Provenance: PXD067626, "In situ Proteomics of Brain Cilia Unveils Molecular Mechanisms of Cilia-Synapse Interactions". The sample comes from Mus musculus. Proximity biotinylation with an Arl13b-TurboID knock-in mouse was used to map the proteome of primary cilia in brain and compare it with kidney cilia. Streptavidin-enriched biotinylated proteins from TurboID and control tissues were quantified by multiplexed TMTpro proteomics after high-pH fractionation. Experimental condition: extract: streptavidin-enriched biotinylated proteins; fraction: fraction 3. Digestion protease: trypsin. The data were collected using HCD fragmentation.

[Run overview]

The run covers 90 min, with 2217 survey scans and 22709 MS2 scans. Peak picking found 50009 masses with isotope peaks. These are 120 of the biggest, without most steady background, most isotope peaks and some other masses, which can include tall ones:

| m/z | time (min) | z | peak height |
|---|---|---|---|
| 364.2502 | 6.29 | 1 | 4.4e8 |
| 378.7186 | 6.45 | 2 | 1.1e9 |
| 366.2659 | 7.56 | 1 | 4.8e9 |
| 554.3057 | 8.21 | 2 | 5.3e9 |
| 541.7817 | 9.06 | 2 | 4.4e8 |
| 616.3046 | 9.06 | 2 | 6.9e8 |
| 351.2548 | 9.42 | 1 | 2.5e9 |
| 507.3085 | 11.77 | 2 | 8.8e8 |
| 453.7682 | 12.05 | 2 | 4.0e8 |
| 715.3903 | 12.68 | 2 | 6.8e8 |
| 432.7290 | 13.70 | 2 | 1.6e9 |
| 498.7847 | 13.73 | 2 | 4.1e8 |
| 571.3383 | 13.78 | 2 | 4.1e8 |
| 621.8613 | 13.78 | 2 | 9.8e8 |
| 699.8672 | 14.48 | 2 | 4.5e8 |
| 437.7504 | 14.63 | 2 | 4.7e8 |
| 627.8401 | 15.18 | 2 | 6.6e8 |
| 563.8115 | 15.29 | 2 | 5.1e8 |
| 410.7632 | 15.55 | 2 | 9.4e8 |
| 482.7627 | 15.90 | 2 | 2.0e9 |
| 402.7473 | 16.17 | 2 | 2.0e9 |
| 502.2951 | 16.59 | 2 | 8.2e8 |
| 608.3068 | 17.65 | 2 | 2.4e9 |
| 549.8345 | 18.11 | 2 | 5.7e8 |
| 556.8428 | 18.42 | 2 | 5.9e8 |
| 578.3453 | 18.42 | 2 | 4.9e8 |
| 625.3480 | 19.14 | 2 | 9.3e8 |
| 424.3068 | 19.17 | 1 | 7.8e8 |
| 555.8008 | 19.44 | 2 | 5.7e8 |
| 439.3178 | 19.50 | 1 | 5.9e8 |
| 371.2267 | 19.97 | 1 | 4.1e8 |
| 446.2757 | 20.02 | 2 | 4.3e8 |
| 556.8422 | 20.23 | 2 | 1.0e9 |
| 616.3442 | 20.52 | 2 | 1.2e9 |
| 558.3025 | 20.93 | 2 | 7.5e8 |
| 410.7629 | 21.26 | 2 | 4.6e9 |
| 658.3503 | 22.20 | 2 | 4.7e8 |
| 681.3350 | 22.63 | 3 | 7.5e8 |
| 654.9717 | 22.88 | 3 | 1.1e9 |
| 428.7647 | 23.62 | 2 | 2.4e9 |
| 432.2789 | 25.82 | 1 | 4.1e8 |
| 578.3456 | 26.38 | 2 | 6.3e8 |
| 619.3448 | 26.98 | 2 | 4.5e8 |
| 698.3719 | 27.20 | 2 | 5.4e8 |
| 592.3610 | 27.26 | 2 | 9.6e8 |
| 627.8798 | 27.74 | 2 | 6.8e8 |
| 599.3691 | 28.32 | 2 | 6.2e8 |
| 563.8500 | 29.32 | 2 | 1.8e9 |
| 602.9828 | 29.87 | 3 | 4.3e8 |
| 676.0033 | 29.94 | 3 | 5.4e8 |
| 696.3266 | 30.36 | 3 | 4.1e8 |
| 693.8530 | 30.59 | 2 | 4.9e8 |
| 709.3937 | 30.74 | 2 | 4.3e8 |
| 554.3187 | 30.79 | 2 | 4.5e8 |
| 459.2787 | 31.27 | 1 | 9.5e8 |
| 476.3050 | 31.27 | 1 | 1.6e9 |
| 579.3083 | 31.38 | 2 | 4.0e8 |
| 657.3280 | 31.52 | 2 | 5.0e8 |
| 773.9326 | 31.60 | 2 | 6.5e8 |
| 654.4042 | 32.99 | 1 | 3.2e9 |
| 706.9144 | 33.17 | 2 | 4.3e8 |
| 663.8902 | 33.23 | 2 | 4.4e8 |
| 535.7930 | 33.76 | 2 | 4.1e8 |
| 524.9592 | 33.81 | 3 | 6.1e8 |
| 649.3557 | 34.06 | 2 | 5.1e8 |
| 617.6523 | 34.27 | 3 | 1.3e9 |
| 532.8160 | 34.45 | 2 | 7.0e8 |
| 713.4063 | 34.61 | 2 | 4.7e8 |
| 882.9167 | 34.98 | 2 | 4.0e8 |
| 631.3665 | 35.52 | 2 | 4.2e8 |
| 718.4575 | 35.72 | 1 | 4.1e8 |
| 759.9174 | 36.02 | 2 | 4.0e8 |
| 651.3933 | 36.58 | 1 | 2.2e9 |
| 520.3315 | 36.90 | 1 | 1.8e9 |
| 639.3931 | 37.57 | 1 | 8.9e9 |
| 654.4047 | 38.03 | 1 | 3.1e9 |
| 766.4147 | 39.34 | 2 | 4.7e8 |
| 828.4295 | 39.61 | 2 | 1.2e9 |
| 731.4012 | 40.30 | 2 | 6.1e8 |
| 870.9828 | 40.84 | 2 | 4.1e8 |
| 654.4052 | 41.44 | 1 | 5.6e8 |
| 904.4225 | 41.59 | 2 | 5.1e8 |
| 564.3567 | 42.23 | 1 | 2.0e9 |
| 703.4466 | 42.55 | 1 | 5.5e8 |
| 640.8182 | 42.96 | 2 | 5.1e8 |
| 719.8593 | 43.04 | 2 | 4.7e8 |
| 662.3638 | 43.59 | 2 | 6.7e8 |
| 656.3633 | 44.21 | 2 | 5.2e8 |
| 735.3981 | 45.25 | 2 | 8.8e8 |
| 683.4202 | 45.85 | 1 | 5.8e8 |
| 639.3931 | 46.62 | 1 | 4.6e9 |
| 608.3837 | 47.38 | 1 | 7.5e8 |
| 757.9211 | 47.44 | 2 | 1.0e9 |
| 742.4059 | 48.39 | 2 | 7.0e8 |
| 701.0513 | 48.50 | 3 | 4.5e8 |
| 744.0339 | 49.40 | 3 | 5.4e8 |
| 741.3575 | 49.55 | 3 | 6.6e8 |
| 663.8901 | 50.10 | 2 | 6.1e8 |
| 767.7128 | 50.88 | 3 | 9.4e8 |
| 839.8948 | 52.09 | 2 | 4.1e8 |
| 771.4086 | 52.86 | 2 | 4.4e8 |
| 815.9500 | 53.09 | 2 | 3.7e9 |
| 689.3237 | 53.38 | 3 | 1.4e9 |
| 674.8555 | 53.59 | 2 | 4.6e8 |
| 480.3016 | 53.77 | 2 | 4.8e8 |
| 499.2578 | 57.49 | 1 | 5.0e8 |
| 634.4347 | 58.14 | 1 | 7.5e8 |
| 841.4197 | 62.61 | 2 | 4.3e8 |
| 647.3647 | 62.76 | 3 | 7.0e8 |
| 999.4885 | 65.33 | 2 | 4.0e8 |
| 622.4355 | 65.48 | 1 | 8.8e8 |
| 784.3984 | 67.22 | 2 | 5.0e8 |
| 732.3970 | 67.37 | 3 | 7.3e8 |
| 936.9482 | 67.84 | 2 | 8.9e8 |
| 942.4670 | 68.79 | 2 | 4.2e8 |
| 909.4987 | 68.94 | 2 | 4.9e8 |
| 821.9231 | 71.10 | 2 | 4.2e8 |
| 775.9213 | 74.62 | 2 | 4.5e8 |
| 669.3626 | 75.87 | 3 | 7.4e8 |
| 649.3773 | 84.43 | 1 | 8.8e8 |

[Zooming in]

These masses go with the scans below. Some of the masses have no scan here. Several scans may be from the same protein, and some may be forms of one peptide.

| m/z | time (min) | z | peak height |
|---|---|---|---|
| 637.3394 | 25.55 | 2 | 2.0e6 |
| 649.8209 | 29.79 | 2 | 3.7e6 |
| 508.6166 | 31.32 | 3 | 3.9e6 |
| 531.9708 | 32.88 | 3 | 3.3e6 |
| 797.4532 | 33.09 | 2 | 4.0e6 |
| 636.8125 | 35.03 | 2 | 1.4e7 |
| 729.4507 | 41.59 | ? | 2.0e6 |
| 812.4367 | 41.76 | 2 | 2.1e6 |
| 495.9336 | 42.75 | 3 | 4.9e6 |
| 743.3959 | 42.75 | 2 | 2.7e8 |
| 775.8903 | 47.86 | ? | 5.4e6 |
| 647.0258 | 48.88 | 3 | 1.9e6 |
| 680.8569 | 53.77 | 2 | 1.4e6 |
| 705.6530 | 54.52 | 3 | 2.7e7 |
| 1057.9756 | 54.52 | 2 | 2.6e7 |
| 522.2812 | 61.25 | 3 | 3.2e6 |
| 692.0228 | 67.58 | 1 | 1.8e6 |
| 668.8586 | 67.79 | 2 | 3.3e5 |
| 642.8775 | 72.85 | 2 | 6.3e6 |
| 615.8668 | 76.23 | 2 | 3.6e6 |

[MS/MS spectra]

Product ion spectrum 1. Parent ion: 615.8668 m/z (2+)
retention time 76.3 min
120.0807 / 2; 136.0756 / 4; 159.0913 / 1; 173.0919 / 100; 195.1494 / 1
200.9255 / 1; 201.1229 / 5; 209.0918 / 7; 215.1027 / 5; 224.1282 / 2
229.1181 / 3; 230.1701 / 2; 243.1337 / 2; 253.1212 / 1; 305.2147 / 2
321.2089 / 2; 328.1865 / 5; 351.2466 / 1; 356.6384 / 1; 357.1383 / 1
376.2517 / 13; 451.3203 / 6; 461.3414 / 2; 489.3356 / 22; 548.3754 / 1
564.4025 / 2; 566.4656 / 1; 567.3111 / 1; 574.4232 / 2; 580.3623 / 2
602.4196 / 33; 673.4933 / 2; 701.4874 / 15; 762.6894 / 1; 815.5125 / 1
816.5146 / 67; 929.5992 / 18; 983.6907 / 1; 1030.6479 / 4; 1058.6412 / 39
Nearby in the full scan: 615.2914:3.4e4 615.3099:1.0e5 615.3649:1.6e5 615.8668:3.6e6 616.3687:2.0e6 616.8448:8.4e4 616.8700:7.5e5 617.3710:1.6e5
Assigned peaks:
y2 173.0919
b5 816.5146
b7 1058.6412
b3 602.4196
b2 489.3356
b6 929.5992
b4 701.4874
b1 376.2517
internal VD 215.1027
internal DL-28 201.1229
internal LVD 328.1865
a7 1030.6479
internal DL 229.1181
tag ion 305.2147
a3 574.4232
a2 461.3414
a4 673.4933
internal LE 243.1337
First choice: (tmtpro)-AILVDLEPG 0.99

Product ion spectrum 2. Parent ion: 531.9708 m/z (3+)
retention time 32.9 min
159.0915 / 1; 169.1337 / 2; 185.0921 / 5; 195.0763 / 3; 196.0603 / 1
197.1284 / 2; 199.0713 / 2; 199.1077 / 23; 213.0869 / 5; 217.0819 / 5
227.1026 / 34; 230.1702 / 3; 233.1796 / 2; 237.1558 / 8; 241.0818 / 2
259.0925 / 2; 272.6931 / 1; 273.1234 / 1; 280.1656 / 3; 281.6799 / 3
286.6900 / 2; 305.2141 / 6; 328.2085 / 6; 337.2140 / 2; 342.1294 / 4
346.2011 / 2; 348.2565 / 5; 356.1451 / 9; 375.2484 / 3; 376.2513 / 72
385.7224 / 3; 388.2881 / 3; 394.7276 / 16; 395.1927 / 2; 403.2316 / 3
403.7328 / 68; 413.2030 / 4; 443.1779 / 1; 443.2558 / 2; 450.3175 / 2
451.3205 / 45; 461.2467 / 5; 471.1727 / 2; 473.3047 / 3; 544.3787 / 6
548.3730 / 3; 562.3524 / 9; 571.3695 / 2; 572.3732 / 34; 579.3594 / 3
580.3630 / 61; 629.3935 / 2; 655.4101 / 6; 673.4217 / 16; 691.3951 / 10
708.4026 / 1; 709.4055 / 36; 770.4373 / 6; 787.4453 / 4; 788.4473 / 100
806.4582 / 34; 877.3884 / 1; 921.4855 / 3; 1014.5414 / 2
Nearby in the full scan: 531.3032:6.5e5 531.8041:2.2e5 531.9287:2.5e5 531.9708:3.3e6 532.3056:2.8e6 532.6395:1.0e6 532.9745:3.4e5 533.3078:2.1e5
Assigned peaks:
b5 788.4473
b1 376.2513
y4(2+) 403.7328
y2 580.3630
y1 451.3205
y3 709.4055
b3 572.3732
internal PE 227.1026
y4 806.4582
internal PE-28 199.1077
y4-18(2+) 394.7276
b4 673.4217
y3-18 691.3951
y2-18 562.3524
internal PEE 356.1451
b4-18 655.4101
a3 544.3787
tag ion 305.2141
b5-18 770.4373
internal DP-28 185.0921
internal DP 213.0869
internal TD 217.0819
a1 348.2565
y5(2+) 461.2467
internal PVTD 413.2030
internal DPE 342.1294
b2 473.3047
y5 921.4855
y2-18(2+) 281.6799
internal EE-18 241.0818
internal PV-28 169.1337
internal TD-18 199.0713
internal PV 197.1284
internal DPEE 471.1727
y3-18(2+) 346.2011
internal EE 259.0925
b7 1014.5414
internal TDPE 443.1779
First choice: (tmtpro)-APVTDPEEK(tmtpro) 0.99

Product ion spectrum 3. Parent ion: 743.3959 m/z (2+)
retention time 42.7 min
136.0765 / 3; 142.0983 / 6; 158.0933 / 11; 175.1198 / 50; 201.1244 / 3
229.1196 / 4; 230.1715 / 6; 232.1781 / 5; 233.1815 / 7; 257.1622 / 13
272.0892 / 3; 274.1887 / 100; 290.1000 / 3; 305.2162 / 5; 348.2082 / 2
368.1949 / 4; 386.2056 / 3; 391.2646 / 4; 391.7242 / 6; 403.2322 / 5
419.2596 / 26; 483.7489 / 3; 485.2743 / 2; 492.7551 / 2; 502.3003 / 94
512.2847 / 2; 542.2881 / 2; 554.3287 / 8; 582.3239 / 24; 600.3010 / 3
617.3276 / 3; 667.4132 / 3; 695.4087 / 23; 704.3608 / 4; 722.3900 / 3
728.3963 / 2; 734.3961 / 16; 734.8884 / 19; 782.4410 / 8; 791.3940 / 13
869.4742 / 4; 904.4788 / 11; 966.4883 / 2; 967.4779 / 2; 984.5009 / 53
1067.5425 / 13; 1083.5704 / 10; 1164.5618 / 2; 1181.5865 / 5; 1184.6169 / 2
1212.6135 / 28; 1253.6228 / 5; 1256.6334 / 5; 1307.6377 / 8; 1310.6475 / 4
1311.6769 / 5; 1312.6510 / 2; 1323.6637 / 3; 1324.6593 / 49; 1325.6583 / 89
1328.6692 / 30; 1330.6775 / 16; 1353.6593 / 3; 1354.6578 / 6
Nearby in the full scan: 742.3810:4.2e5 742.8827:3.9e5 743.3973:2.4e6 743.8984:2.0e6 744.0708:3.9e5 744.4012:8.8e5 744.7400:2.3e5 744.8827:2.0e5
Assigned peaks:
y2 274.1887
y4 502.3003
b6 984.5009
y1 175.1198
b8 1212.6135
b1 419.2596
b2 582.3239
b3 695.4087
parent-17(2+) 734.8884
parent-18(2+) 734.3961
y7 791.3940
y9 1067.5425
y2-17 257.1622
y1-17 158.0933
y8 904.4788
b7 1083.5704
b4 782.4410
a2 554.3287
y3 403.2322
b9 1311.6769
tag ion 305.2162
y6 704.3608
internal VE 229.1196
a1 391.2646
b5 869.4742
y5 617.3276
a3 667.4132
internal SSD 290.1000
internal LS 201.1244
internal SSD-18 272.0892
y3-17 386.2056
imm(Y) 136.0765
y5-17 600.3010
a8 1184.6169
b6-18 966.4883
y4-17 485.2743
b6-17 967.4779
First choice: (tmtpro)-NYLSSDVEVR 0.99

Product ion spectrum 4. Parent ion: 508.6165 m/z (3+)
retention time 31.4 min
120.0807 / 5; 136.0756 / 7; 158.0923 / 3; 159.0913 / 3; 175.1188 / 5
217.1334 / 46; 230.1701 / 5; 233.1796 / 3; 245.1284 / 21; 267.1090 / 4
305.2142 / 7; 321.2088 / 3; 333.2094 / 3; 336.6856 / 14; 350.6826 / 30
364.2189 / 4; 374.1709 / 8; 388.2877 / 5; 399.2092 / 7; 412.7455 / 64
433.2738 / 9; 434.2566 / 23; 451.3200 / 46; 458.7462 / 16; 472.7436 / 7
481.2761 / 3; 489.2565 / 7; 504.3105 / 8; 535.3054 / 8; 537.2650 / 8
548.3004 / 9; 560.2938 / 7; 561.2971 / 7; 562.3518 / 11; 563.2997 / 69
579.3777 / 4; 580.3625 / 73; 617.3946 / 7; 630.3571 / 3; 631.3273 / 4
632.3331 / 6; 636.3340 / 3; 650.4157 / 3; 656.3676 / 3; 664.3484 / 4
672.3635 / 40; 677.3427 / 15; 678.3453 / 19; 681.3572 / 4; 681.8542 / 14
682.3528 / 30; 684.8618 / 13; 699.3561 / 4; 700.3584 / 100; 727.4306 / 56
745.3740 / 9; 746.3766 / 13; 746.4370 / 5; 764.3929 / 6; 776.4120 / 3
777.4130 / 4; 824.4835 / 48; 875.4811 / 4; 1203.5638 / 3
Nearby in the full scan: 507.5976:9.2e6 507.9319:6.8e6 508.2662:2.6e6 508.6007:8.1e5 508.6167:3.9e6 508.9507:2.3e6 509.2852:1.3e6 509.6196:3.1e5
Assigned peaks:
b3 700.3584
y2 580.3625
b2 563.2997
y4(2+) 412.7455
y3 727.4306
y4 824.4835
y1 451.3200
internal PF-28 217.1334
a3 672.3635
b3(2+) 350.6826
b3-18 682.3528
b1 434.2566
internal PF 245.1284
y2-18 562.3518
internal PFE 374.1709
a2 535.3054
b6(2+) 537.2650
tag ion 305.2142
b4(2+) 399.2092
b5(2+) 472.7436
imm(F) 120.0807
y3(2+) 364.2189
internal EH 267.1090
y5(2+) 481.2761
First choice: (tmtpro)-EEHPFEK(tmtpro) 0.99

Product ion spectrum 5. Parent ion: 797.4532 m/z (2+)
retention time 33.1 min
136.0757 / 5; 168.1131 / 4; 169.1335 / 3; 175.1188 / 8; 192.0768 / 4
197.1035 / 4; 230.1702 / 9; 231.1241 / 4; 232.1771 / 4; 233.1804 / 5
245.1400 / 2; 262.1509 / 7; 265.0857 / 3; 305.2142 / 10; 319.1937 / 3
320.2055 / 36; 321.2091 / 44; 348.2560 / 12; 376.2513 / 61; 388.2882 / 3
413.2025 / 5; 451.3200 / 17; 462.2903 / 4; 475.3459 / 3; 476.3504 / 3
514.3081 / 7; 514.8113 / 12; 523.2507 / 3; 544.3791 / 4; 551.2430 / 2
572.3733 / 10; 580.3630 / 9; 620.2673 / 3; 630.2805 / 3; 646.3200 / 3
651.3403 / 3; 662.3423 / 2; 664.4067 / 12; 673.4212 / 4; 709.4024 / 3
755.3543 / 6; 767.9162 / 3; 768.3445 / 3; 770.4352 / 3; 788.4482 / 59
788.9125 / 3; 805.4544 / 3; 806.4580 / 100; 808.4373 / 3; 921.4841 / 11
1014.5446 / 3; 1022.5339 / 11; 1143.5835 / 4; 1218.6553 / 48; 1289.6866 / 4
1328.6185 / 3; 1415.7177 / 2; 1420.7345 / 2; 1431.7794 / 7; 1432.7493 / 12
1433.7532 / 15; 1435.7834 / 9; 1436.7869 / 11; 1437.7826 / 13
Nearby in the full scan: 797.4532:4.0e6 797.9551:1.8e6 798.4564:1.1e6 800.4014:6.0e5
Same neutral mass as scan 2, in a different charge state and at about the same time. The peaks in common include scan 2's b4, b5, b7, y1, y2, y3, y4 and y5.
Assigned peaks:
y4 806.4580
b1 376.2513
b5 788.4482
y8 1218.6553
y1 451.3200
a1 348.2560
y6 1022.5339
y5 921.4841
b3 572.3733
tag ion 305.2142
y2 580.3630
internal PVTD 413.2025
b8 1143.5835
b4 673.4212
a3 544.3791
b7 1014.5446
b5-18 770.4352
y3 709.4024
First choice: (tmtpro)-APVTDPEEK(tmtpro) 0.99

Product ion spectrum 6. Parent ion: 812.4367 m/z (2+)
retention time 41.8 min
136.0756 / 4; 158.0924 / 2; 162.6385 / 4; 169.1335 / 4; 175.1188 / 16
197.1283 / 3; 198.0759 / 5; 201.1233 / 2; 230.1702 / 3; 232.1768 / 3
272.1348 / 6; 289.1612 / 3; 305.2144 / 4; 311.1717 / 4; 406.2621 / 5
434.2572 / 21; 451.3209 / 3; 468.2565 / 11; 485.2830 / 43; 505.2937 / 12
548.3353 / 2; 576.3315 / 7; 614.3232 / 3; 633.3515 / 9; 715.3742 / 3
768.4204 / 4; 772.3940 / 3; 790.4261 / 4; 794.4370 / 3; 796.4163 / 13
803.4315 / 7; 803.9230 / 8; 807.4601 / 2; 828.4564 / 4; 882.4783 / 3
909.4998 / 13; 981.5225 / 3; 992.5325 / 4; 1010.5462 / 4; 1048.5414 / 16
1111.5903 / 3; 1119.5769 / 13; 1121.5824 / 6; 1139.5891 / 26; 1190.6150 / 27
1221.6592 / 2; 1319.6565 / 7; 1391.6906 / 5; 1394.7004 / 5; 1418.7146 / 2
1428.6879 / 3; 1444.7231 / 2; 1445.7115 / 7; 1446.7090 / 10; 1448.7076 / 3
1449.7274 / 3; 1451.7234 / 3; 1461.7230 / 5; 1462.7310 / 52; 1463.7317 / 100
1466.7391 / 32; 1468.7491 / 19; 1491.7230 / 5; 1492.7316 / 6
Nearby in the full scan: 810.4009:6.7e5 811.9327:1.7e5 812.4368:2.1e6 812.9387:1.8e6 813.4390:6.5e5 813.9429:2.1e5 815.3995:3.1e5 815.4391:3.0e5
Assigned peaks:
y4 485.2830
y11 1190.6150
b8 1139.5891
b1 434.2572
y1 175.1188
y9 1048.5414
b5 796.4163
b6 909.4998
y10 1119.5769
b2 505.2937
y4-17 468.2565
b4 633.3515
parent-17(2+) 803.9230
b3 576.3315
parent-18(2+) 803.4315
b8-18 1121.5824
y2-17 272.1348
a1 406.2621
tag ion 305.2144
a5 768.4204
internal PV-28 169.1335
internal PVN 311.1717
imm(Y) 136.0756
b7 1010.5462
y7 828.4564
b7-18 992.5325
y6 715.3742
y5 614.3232
a8 1111.5903
y2 289.1612
internal PV 197.1283
a3 548.3353
y1-17 158.0924
First choice: (tmtpro)-EAAGYLTEPVNR 0.99

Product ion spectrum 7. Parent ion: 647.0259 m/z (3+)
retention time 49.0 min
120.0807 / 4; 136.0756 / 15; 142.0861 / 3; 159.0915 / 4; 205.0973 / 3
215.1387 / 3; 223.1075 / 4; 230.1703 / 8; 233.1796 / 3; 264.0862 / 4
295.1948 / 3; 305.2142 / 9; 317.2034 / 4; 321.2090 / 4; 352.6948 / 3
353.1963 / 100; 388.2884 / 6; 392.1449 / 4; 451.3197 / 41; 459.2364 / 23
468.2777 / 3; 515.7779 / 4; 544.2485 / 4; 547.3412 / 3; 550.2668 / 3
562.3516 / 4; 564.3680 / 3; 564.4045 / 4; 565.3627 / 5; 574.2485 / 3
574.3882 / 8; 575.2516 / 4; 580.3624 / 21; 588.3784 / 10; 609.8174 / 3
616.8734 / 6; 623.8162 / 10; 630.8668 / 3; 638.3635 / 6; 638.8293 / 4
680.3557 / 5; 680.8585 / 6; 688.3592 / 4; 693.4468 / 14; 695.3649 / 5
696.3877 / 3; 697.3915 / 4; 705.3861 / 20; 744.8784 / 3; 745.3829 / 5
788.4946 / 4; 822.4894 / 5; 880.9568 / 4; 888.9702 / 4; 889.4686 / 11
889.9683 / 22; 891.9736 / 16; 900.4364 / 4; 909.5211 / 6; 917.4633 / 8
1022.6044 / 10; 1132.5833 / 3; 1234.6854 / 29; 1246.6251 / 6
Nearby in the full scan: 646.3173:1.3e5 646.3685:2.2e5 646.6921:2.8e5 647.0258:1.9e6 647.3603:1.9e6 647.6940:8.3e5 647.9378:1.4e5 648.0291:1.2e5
Assigned peaks:
b3(2+) 353.1963
y1 451.3197
y8 1234.6854
b5(2+) 459.2364
y2 580.3624
b3 705.3861
y3 693.4468
a5 889.4686
b8(2+) 623.8162
y6 1022.6044
tag ion 305.2142
b5 917.4633
y5 909.5211
b8 1246.6251
b9(2+) 13C 680.8585
b9(2+) 680.3557
y4 822.4894
b3-17 688.3592
b5-17 900.4364
b6(2+) 515.7779
y2-18 562.3516
b10(2+) 744.8784
First choice: (tmtpro)-REDPDLSELEK(tmtpro) 0.99

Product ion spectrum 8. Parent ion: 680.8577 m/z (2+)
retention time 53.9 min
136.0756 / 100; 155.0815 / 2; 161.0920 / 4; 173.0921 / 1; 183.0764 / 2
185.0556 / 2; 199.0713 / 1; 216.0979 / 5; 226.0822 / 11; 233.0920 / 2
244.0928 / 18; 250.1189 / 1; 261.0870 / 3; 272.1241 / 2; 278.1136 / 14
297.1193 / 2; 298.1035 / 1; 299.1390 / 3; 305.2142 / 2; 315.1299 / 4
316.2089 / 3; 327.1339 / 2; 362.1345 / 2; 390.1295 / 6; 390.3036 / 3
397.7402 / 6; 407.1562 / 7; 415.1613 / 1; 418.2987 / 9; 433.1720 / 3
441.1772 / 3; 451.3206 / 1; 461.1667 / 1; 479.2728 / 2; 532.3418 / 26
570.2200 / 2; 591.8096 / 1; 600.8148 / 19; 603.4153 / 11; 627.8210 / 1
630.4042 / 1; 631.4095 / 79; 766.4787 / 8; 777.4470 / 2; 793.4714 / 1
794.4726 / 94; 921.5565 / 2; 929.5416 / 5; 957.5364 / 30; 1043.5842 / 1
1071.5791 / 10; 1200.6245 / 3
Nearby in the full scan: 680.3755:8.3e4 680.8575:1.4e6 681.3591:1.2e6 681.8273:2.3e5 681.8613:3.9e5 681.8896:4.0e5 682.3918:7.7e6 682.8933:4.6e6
Assigned peaks:
imm(Y) 136.0756
b4 794.4726
b3 631.4095
b5 957.5364
b2 532.3418
internal NE 244.0928
internal YN 278.1136
internal NE-18 226.0822
a3 603.4153
b6 1071.5791
b1 418.2987
a4 766.4787
internal YNE 407.1562
a5 929.5416
internal NE-28 216.0979
internal NEA 315.1299
y2 161.0920
internal YY-28 299.1390
b7 1200.6245
internal YYN 441.1772
a1 390.3036
b4-17 777.4470
internal YY 327.1339
tag ion 305.2142
y3-18 272.1241
internal YYNE 570.2200
internal NEA-18 297.1193
internal YN-28 250.1189
a6 1043.5842
First choice: (tmtpro)-INVYYNEAA 0.99

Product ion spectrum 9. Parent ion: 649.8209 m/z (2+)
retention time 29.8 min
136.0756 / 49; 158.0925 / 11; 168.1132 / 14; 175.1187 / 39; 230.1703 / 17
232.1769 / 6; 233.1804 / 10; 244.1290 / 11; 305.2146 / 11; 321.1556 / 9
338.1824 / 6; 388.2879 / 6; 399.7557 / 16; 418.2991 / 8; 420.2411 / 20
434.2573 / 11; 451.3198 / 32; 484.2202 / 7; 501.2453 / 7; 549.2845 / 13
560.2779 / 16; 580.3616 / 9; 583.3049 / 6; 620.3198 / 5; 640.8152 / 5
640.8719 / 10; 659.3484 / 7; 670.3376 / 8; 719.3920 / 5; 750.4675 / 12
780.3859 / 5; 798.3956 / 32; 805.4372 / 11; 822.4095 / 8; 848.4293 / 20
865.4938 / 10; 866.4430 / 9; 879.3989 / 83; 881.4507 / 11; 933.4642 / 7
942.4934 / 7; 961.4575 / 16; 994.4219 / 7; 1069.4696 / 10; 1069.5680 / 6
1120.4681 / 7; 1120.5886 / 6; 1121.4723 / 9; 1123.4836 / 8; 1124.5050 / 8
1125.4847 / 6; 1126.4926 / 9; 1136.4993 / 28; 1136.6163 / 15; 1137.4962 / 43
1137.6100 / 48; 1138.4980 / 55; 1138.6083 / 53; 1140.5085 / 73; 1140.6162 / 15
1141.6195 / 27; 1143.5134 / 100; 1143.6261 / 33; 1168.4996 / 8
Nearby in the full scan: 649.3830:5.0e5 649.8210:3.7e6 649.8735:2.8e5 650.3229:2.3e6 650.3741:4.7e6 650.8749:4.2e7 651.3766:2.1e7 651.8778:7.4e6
Assigned peaks:
y6 879.3989
imm(Y) 136.0756
y1 175.1187
b4 798.3956
b1 420.2411
b5 961.4575
tag ion 305.2146
y1-17 158.0925
y2-17 321.1556
b3 670.3376
y3-17 484.2202
a5 933.4642
y3 501.2453
b2 583.3049
y2 338.1824
b4-18 780.3859
parent-18(2+) 640.8152
First choice: (tmtpro)-DYSQYYR 0.99

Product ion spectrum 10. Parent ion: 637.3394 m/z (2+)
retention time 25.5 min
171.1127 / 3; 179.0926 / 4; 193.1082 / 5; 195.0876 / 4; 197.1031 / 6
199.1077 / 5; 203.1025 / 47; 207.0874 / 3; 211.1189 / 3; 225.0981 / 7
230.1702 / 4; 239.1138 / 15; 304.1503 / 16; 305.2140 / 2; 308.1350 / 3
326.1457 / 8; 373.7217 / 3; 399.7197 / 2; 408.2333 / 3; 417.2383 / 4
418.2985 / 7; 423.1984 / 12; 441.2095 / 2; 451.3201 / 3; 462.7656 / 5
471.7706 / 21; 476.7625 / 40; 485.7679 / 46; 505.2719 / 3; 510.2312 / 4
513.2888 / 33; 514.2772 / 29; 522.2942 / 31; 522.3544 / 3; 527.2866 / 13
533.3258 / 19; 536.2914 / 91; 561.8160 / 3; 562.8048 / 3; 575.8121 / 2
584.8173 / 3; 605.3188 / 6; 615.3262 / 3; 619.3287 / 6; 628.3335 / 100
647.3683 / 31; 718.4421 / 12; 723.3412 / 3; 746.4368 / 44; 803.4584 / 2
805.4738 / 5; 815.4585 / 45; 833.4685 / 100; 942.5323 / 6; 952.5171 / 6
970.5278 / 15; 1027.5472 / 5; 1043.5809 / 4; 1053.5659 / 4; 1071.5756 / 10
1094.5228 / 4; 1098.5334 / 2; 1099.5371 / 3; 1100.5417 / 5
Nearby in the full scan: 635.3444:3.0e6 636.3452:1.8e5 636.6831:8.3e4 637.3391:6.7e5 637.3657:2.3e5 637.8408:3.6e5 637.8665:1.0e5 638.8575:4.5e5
Assigned peaks:
b5 833.4685
parent-18(2+) 628.3335
b7(2+) 536.2914
y2 203.1025
b6(2+) 485.7679
b5-18 815.4585
b4 746.4368
b6-18(2+) 476.7625
b3 647.3683
b2 533.3258
y3 304.1503
internal HT 239.1138
b6 970.5278
b7-18(2+) 527.2866
y4-18 423.1984
a4 718.4421
b7 1071.5756
internal SHT 326.1457
internal SH 225.0981
b1 418.2985
a6 942.5323
b6-18 952.5171
internal SH-28 197.1031
internal TP 199.1077
a5 805.4738
a7 1043.5809
y5-18 510.2312
b7-18 1053.5659
y7-18 723.3412
internal SH-18 207.0874
internal TP-28 171.1127
internal HT-28 211.1189
b8(2+) 584.8173
internal SHT-18 308.1350
b8-18(2+) 575.8121
tag ion 305.2140
y4 441.2095
First choice: (tmtpro)-LDNVSHTPS 0.99

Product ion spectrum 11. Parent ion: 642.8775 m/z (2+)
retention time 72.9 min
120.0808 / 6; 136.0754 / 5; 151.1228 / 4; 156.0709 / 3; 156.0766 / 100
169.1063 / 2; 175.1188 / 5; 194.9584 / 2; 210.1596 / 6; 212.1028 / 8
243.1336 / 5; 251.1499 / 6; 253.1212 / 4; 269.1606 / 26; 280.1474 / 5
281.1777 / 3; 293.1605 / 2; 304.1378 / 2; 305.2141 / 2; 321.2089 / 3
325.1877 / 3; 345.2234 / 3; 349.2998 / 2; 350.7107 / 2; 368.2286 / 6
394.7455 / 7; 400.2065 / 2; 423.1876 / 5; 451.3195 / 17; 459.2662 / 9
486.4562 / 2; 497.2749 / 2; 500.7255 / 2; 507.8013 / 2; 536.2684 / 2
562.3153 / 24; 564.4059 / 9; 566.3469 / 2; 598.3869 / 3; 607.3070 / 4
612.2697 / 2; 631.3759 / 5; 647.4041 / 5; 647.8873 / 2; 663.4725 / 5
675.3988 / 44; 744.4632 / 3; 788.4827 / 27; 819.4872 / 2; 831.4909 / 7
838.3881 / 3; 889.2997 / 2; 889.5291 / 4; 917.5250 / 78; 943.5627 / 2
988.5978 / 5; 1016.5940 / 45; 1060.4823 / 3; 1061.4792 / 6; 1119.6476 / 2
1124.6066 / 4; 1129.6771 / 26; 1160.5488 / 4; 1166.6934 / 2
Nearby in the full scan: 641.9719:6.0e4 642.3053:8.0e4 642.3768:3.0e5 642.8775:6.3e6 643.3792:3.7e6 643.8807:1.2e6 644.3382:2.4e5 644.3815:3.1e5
Assigned peaks:
y1 156.0766
b6 917.5250
b7 1016.5940
b4 675.3988
b5 788.4827
b8 1129.6771
y2 269.1606
b3 562.3153
y3 368.2286
y2-18 251.1499
a7 988.5978
a4 647.4041
internal EI 243.1336
a6 889.5291
tag ion 305.2141
y4 497.2749
First choice: (tmtpro)-GAEILEVLH 0.99

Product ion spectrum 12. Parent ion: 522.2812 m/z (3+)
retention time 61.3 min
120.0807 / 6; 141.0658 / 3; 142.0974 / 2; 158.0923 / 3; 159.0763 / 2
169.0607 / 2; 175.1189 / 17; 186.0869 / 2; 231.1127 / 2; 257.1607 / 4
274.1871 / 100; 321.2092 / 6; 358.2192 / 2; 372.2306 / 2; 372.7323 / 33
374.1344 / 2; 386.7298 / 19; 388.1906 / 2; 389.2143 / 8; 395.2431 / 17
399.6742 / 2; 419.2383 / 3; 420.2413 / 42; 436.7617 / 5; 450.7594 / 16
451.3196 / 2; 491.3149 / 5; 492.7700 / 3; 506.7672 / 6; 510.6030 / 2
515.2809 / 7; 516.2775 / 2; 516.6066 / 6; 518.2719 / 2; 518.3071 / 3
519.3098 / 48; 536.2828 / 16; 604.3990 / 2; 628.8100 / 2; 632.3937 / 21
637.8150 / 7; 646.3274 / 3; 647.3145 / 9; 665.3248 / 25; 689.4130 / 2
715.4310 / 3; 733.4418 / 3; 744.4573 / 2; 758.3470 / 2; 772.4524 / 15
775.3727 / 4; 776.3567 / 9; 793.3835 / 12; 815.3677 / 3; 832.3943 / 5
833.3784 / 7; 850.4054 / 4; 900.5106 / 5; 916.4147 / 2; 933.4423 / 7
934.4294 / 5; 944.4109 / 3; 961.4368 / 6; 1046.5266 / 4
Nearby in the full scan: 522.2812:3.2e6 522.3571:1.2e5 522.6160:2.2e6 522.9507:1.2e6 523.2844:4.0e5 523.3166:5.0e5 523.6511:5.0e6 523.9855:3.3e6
Assigned peaks:
y2 274.1871
b2 519.3098
b1 420.2413
y5 665.3248
b3 632.3937
y1 175.1189
y4 536.2828
b5 772.4524
y6 793.3835
y5-18 647.3145
y6-17 776.3567
y3 389.2143
y8 933.4423
y7-17 833.3784
imm(F) 120.0807
parent-17(3+) 516.6066
a2 491.3149
b6 900.5106
y7-18 832.3943
y2-17 257.1607
y9 1046.5266
y6-18 775.3727
y7 850.4054
y1-17 158.0923
b4 715.4310
internal T(-h2o)G 141.0658
a3 604.3990
y4-18 518.2719
y6-18(2+) 388.1906
y8-17 916.4147
parent-18(3+) 516.2775
internal GQ 186.0869
a5 744.4573
First choice: (tmtpro)-DVLT(-h2o)GQEFDVR 0.85

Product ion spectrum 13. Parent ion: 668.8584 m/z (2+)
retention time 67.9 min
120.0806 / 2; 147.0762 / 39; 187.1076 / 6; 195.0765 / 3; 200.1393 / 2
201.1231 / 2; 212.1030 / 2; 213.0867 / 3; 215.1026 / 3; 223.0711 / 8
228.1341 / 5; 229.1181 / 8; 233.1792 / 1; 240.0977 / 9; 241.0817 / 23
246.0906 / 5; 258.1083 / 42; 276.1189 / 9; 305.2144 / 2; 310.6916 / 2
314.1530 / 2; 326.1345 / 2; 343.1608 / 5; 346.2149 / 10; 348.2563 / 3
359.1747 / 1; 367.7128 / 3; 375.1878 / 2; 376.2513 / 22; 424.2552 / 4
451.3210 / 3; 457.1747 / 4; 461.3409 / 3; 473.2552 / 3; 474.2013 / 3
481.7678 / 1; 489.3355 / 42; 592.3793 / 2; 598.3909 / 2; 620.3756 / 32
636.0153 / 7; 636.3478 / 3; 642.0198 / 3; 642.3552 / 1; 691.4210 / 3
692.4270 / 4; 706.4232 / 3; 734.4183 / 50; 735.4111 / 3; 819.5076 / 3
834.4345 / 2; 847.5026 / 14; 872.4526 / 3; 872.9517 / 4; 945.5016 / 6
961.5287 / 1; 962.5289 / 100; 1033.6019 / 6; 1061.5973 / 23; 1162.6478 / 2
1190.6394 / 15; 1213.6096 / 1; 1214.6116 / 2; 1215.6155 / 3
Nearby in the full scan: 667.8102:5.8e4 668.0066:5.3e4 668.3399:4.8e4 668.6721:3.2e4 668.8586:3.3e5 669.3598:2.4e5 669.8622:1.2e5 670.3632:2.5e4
Assigned peaks:
b6 962.5289
b4 734.4183
b2 489.3355
y2-18 258.1083
y1 147.0762
b3 620.3756
b7 1061.5973
b1 376.2513
b8 1190.6394
b5 847.5026
y2 276.1189
internal LD 229.1181
a7 1033.6019
internal DV-28 187.1076
b6-17 945.5016
internal NL 228.1341
internal NLD 343.1608
internal MN 246.0906
a5 819.5076
a1 348.2563
internal DV 215.1026
a2 461.3409
a4 706.4232
internal MNLD 474.2013
a8 1162.6478
tag ion 305.2144
internal NL-28 200.1393
internal LD-28 201.1231
y3 375.1878
a3 592.3793
internal IMN 359.1747
First choice: (tmtpro)-AIMNLDVEQ 0.99

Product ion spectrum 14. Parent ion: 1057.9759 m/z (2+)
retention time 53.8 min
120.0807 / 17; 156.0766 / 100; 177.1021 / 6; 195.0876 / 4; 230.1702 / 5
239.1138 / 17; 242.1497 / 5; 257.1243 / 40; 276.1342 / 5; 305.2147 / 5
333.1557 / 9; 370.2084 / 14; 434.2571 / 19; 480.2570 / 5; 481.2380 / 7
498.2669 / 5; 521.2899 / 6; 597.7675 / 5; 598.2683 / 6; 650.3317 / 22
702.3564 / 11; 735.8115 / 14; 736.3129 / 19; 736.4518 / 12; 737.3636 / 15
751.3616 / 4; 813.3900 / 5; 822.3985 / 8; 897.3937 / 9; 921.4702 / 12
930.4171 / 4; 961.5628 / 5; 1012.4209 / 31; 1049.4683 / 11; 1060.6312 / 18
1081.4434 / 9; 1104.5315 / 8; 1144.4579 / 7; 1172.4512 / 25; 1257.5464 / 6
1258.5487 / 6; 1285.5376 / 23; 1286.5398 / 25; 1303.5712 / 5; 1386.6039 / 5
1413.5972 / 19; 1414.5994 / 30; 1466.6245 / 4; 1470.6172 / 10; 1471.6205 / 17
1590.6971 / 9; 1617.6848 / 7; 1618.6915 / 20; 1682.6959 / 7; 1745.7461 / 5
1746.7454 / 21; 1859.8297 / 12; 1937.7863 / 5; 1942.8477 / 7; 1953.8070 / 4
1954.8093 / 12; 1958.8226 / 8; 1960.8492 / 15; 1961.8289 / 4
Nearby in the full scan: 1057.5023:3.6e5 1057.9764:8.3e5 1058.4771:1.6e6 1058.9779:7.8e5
Assigned peaks:
y1 156.0766
y2 257.1243
b6 1012.4209
b9 13C 1414.5994
b8 13C 1286.5398
b7 1172.4512
b8 1285.5376
b3 650.3317
b1 434.2571
b9 1413.5972
y2-18 239.1138
imm(F) 120.0807
b4 737.3636
y3 370.2084
parent-17(2+) 1049.4683
y6 702.3564
b10 1470.6172
internal QGF 333.1557
b5 897.3937
b11 1617.6848
b14-17 1942.8477
a7 1144.4579
y4-17 481.2380
b2 521.2899
a8 13C 1258.5487
a8 1257.5464
y4-18 480.2570
internal FQ 276.1342
y7-17 813.3900
y4 498.2669
internal LQ 242.1497
b12 1745.7461
tag ion 305.2147
First choice: (tmtpro)-ESESC(cam)DC(cam)LQGFQLTH 0.99

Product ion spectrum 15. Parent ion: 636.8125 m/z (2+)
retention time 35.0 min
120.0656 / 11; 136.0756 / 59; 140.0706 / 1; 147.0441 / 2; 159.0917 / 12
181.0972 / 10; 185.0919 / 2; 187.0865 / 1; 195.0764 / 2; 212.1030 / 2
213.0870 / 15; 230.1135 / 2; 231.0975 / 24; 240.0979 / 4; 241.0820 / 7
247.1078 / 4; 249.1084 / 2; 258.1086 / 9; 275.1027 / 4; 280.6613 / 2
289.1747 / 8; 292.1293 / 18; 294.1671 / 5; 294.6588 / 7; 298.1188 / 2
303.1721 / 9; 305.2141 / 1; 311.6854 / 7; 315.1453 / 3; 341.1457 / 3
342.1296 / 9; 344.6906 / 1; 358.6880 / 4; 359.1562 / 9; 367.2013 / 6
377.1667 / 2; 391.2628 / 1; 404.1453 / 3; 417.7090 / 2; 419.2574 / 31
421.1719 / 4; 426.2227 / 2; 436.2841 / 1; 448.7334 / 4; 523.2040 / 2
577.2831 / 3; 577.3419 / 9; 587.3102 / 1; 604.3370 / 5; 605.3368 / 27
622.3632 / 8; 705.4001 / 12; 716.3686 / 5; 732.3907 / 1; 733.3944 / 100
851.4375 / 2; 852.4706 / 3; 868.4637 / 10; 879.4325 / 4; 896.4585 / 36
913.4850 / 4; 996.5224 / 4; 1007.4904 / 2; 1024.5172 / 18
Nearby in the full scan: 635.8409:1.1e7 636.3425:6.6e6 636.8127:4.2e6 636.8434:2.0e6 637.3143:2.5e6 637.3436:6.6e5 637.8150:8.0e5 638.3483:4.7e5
Assigned peaks:
b3 733.3944
imm(Y) 136.0756
b4 896.4585
b1 419.2574
b2 605.3368
y2-18 231.0975
internal QY 292.1293
b5 1024.5172
a3 705.4001
imm(W) 159.0917
y1 120.0656
a4 868.4637
y3-18 359.1562
a2 577.3419
internal QE 258.1086
b3-17 716.3686
internal QE-18 240.0979
a5 996.5224
internal YQE 421.1719
b4-17 879.4325
internal WQ 315.1453
b5-17 1007.4904
y2 249.1084
y4-17 523.2040
internal QE-28 230.1135
y3 377.1667
tag ion 305.2141
a1 391.2628
First choice: (tmtpro)-NWQYQET 0.99

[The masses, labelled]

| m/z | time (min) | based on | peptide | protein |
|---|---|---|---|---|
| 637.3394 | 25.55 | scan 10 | (tmtpro)-LDNVSHTPS | Nap1l4 |
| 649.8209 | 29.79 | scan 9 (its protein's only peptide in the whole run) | (tmtpro)-DYSQYYR | KRT17 of Homo sapiens (or a close relative), a contaminant (rests on one peptide) |
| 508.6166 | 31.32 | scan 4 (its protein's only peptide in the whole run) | (tmtpro)-EEHPFEK(tmtpro) | Gabarap (rests on one peptide) |
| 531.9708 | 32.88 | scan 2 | (tmtpro)-APVTDPEEK(tmtpro) | Pds5b |
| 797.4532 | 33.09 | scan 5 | (tmtpro)-APVTDPEEK(tmtpro) | Pds5b |
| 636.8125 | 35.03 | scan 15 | (tmtpro)-NWQYQET | Psmd6 |
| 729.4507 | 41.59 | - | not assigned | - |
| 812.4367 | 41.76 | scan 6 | (tmtpro)-EAAGYLTEPVNR | Gpd2 |
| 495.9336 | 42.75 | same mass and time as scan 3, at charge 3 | (tmtpro)-NYLSSDVEVR | Gpd2 |
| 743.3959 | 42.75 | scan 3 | (tmtpro)-NYLSSDVEVR | Gpd2 |
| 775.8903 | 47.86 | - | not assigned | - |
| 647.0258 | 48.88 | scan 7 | (tmtpro)-REDPDLSELEK(tmtpro) | Pds5b |
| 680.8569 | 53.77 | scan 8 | (tmtpro)-INVYYNEAA | Tubb2a |
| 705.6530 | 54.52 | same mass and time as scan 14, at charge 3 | (tmtpro)-ESESC(cam)DC(cam)LQGFQLTH | Tubb2a (or a close relative) |
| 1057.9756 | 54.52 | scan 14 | (tmtpro)-ESESC(cam)DC(cam)LQGFQLTH | Tubb2a (or a close relative) |
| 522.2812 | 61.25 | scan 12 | (tmtpro)-DVLT(-h2o)GQEFDVR | Gpd2 |
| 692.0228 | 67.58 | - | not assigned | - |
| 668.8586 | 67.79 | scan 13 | (tmtpro)-AIMNLDVEQ | Gpd2 |
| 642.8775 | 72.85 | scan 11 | (tmtpro)-GAEILEVLH | Psmd6 |
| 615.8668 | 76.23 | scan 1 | (tmtpro)-AILVDLEPG | Tubb2a (or a close relative) |

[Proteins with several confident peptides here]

- Scans 1, 8 and 14: 3 peptides of Tubulin beta-2A chain (Tubb2a, Q7TMM9). These scans cover residues 47-55, 63-71 and 123-137 of its 445 residues. 2 of the peptides could also come from a close relative.
- Scans 2, 5 and 7: 2 peptides of Sister chromatid cohesion protein PDS5 homolog B (Pds5b, Q4VA53). These scans cover residues 1201-1211 and 1218-1226 of its 1446 residues.
- Scans 3, 6, 12 and 13: 4 peptides of Glycerol-3-phosphate dehydrogenase, mitochondrial (Gpd2, Q64521). These scans cover residues 41-52, 125-133, 272-282 and 381-390 of its 727 residues.
- Scans 11 and 15: 2 peptides of 26S proteasome non-ATPase regulatory subunit 6 (Psmd6, Q99JI4). These scans cover residues 243-251 and 363-369 of its 389 residues.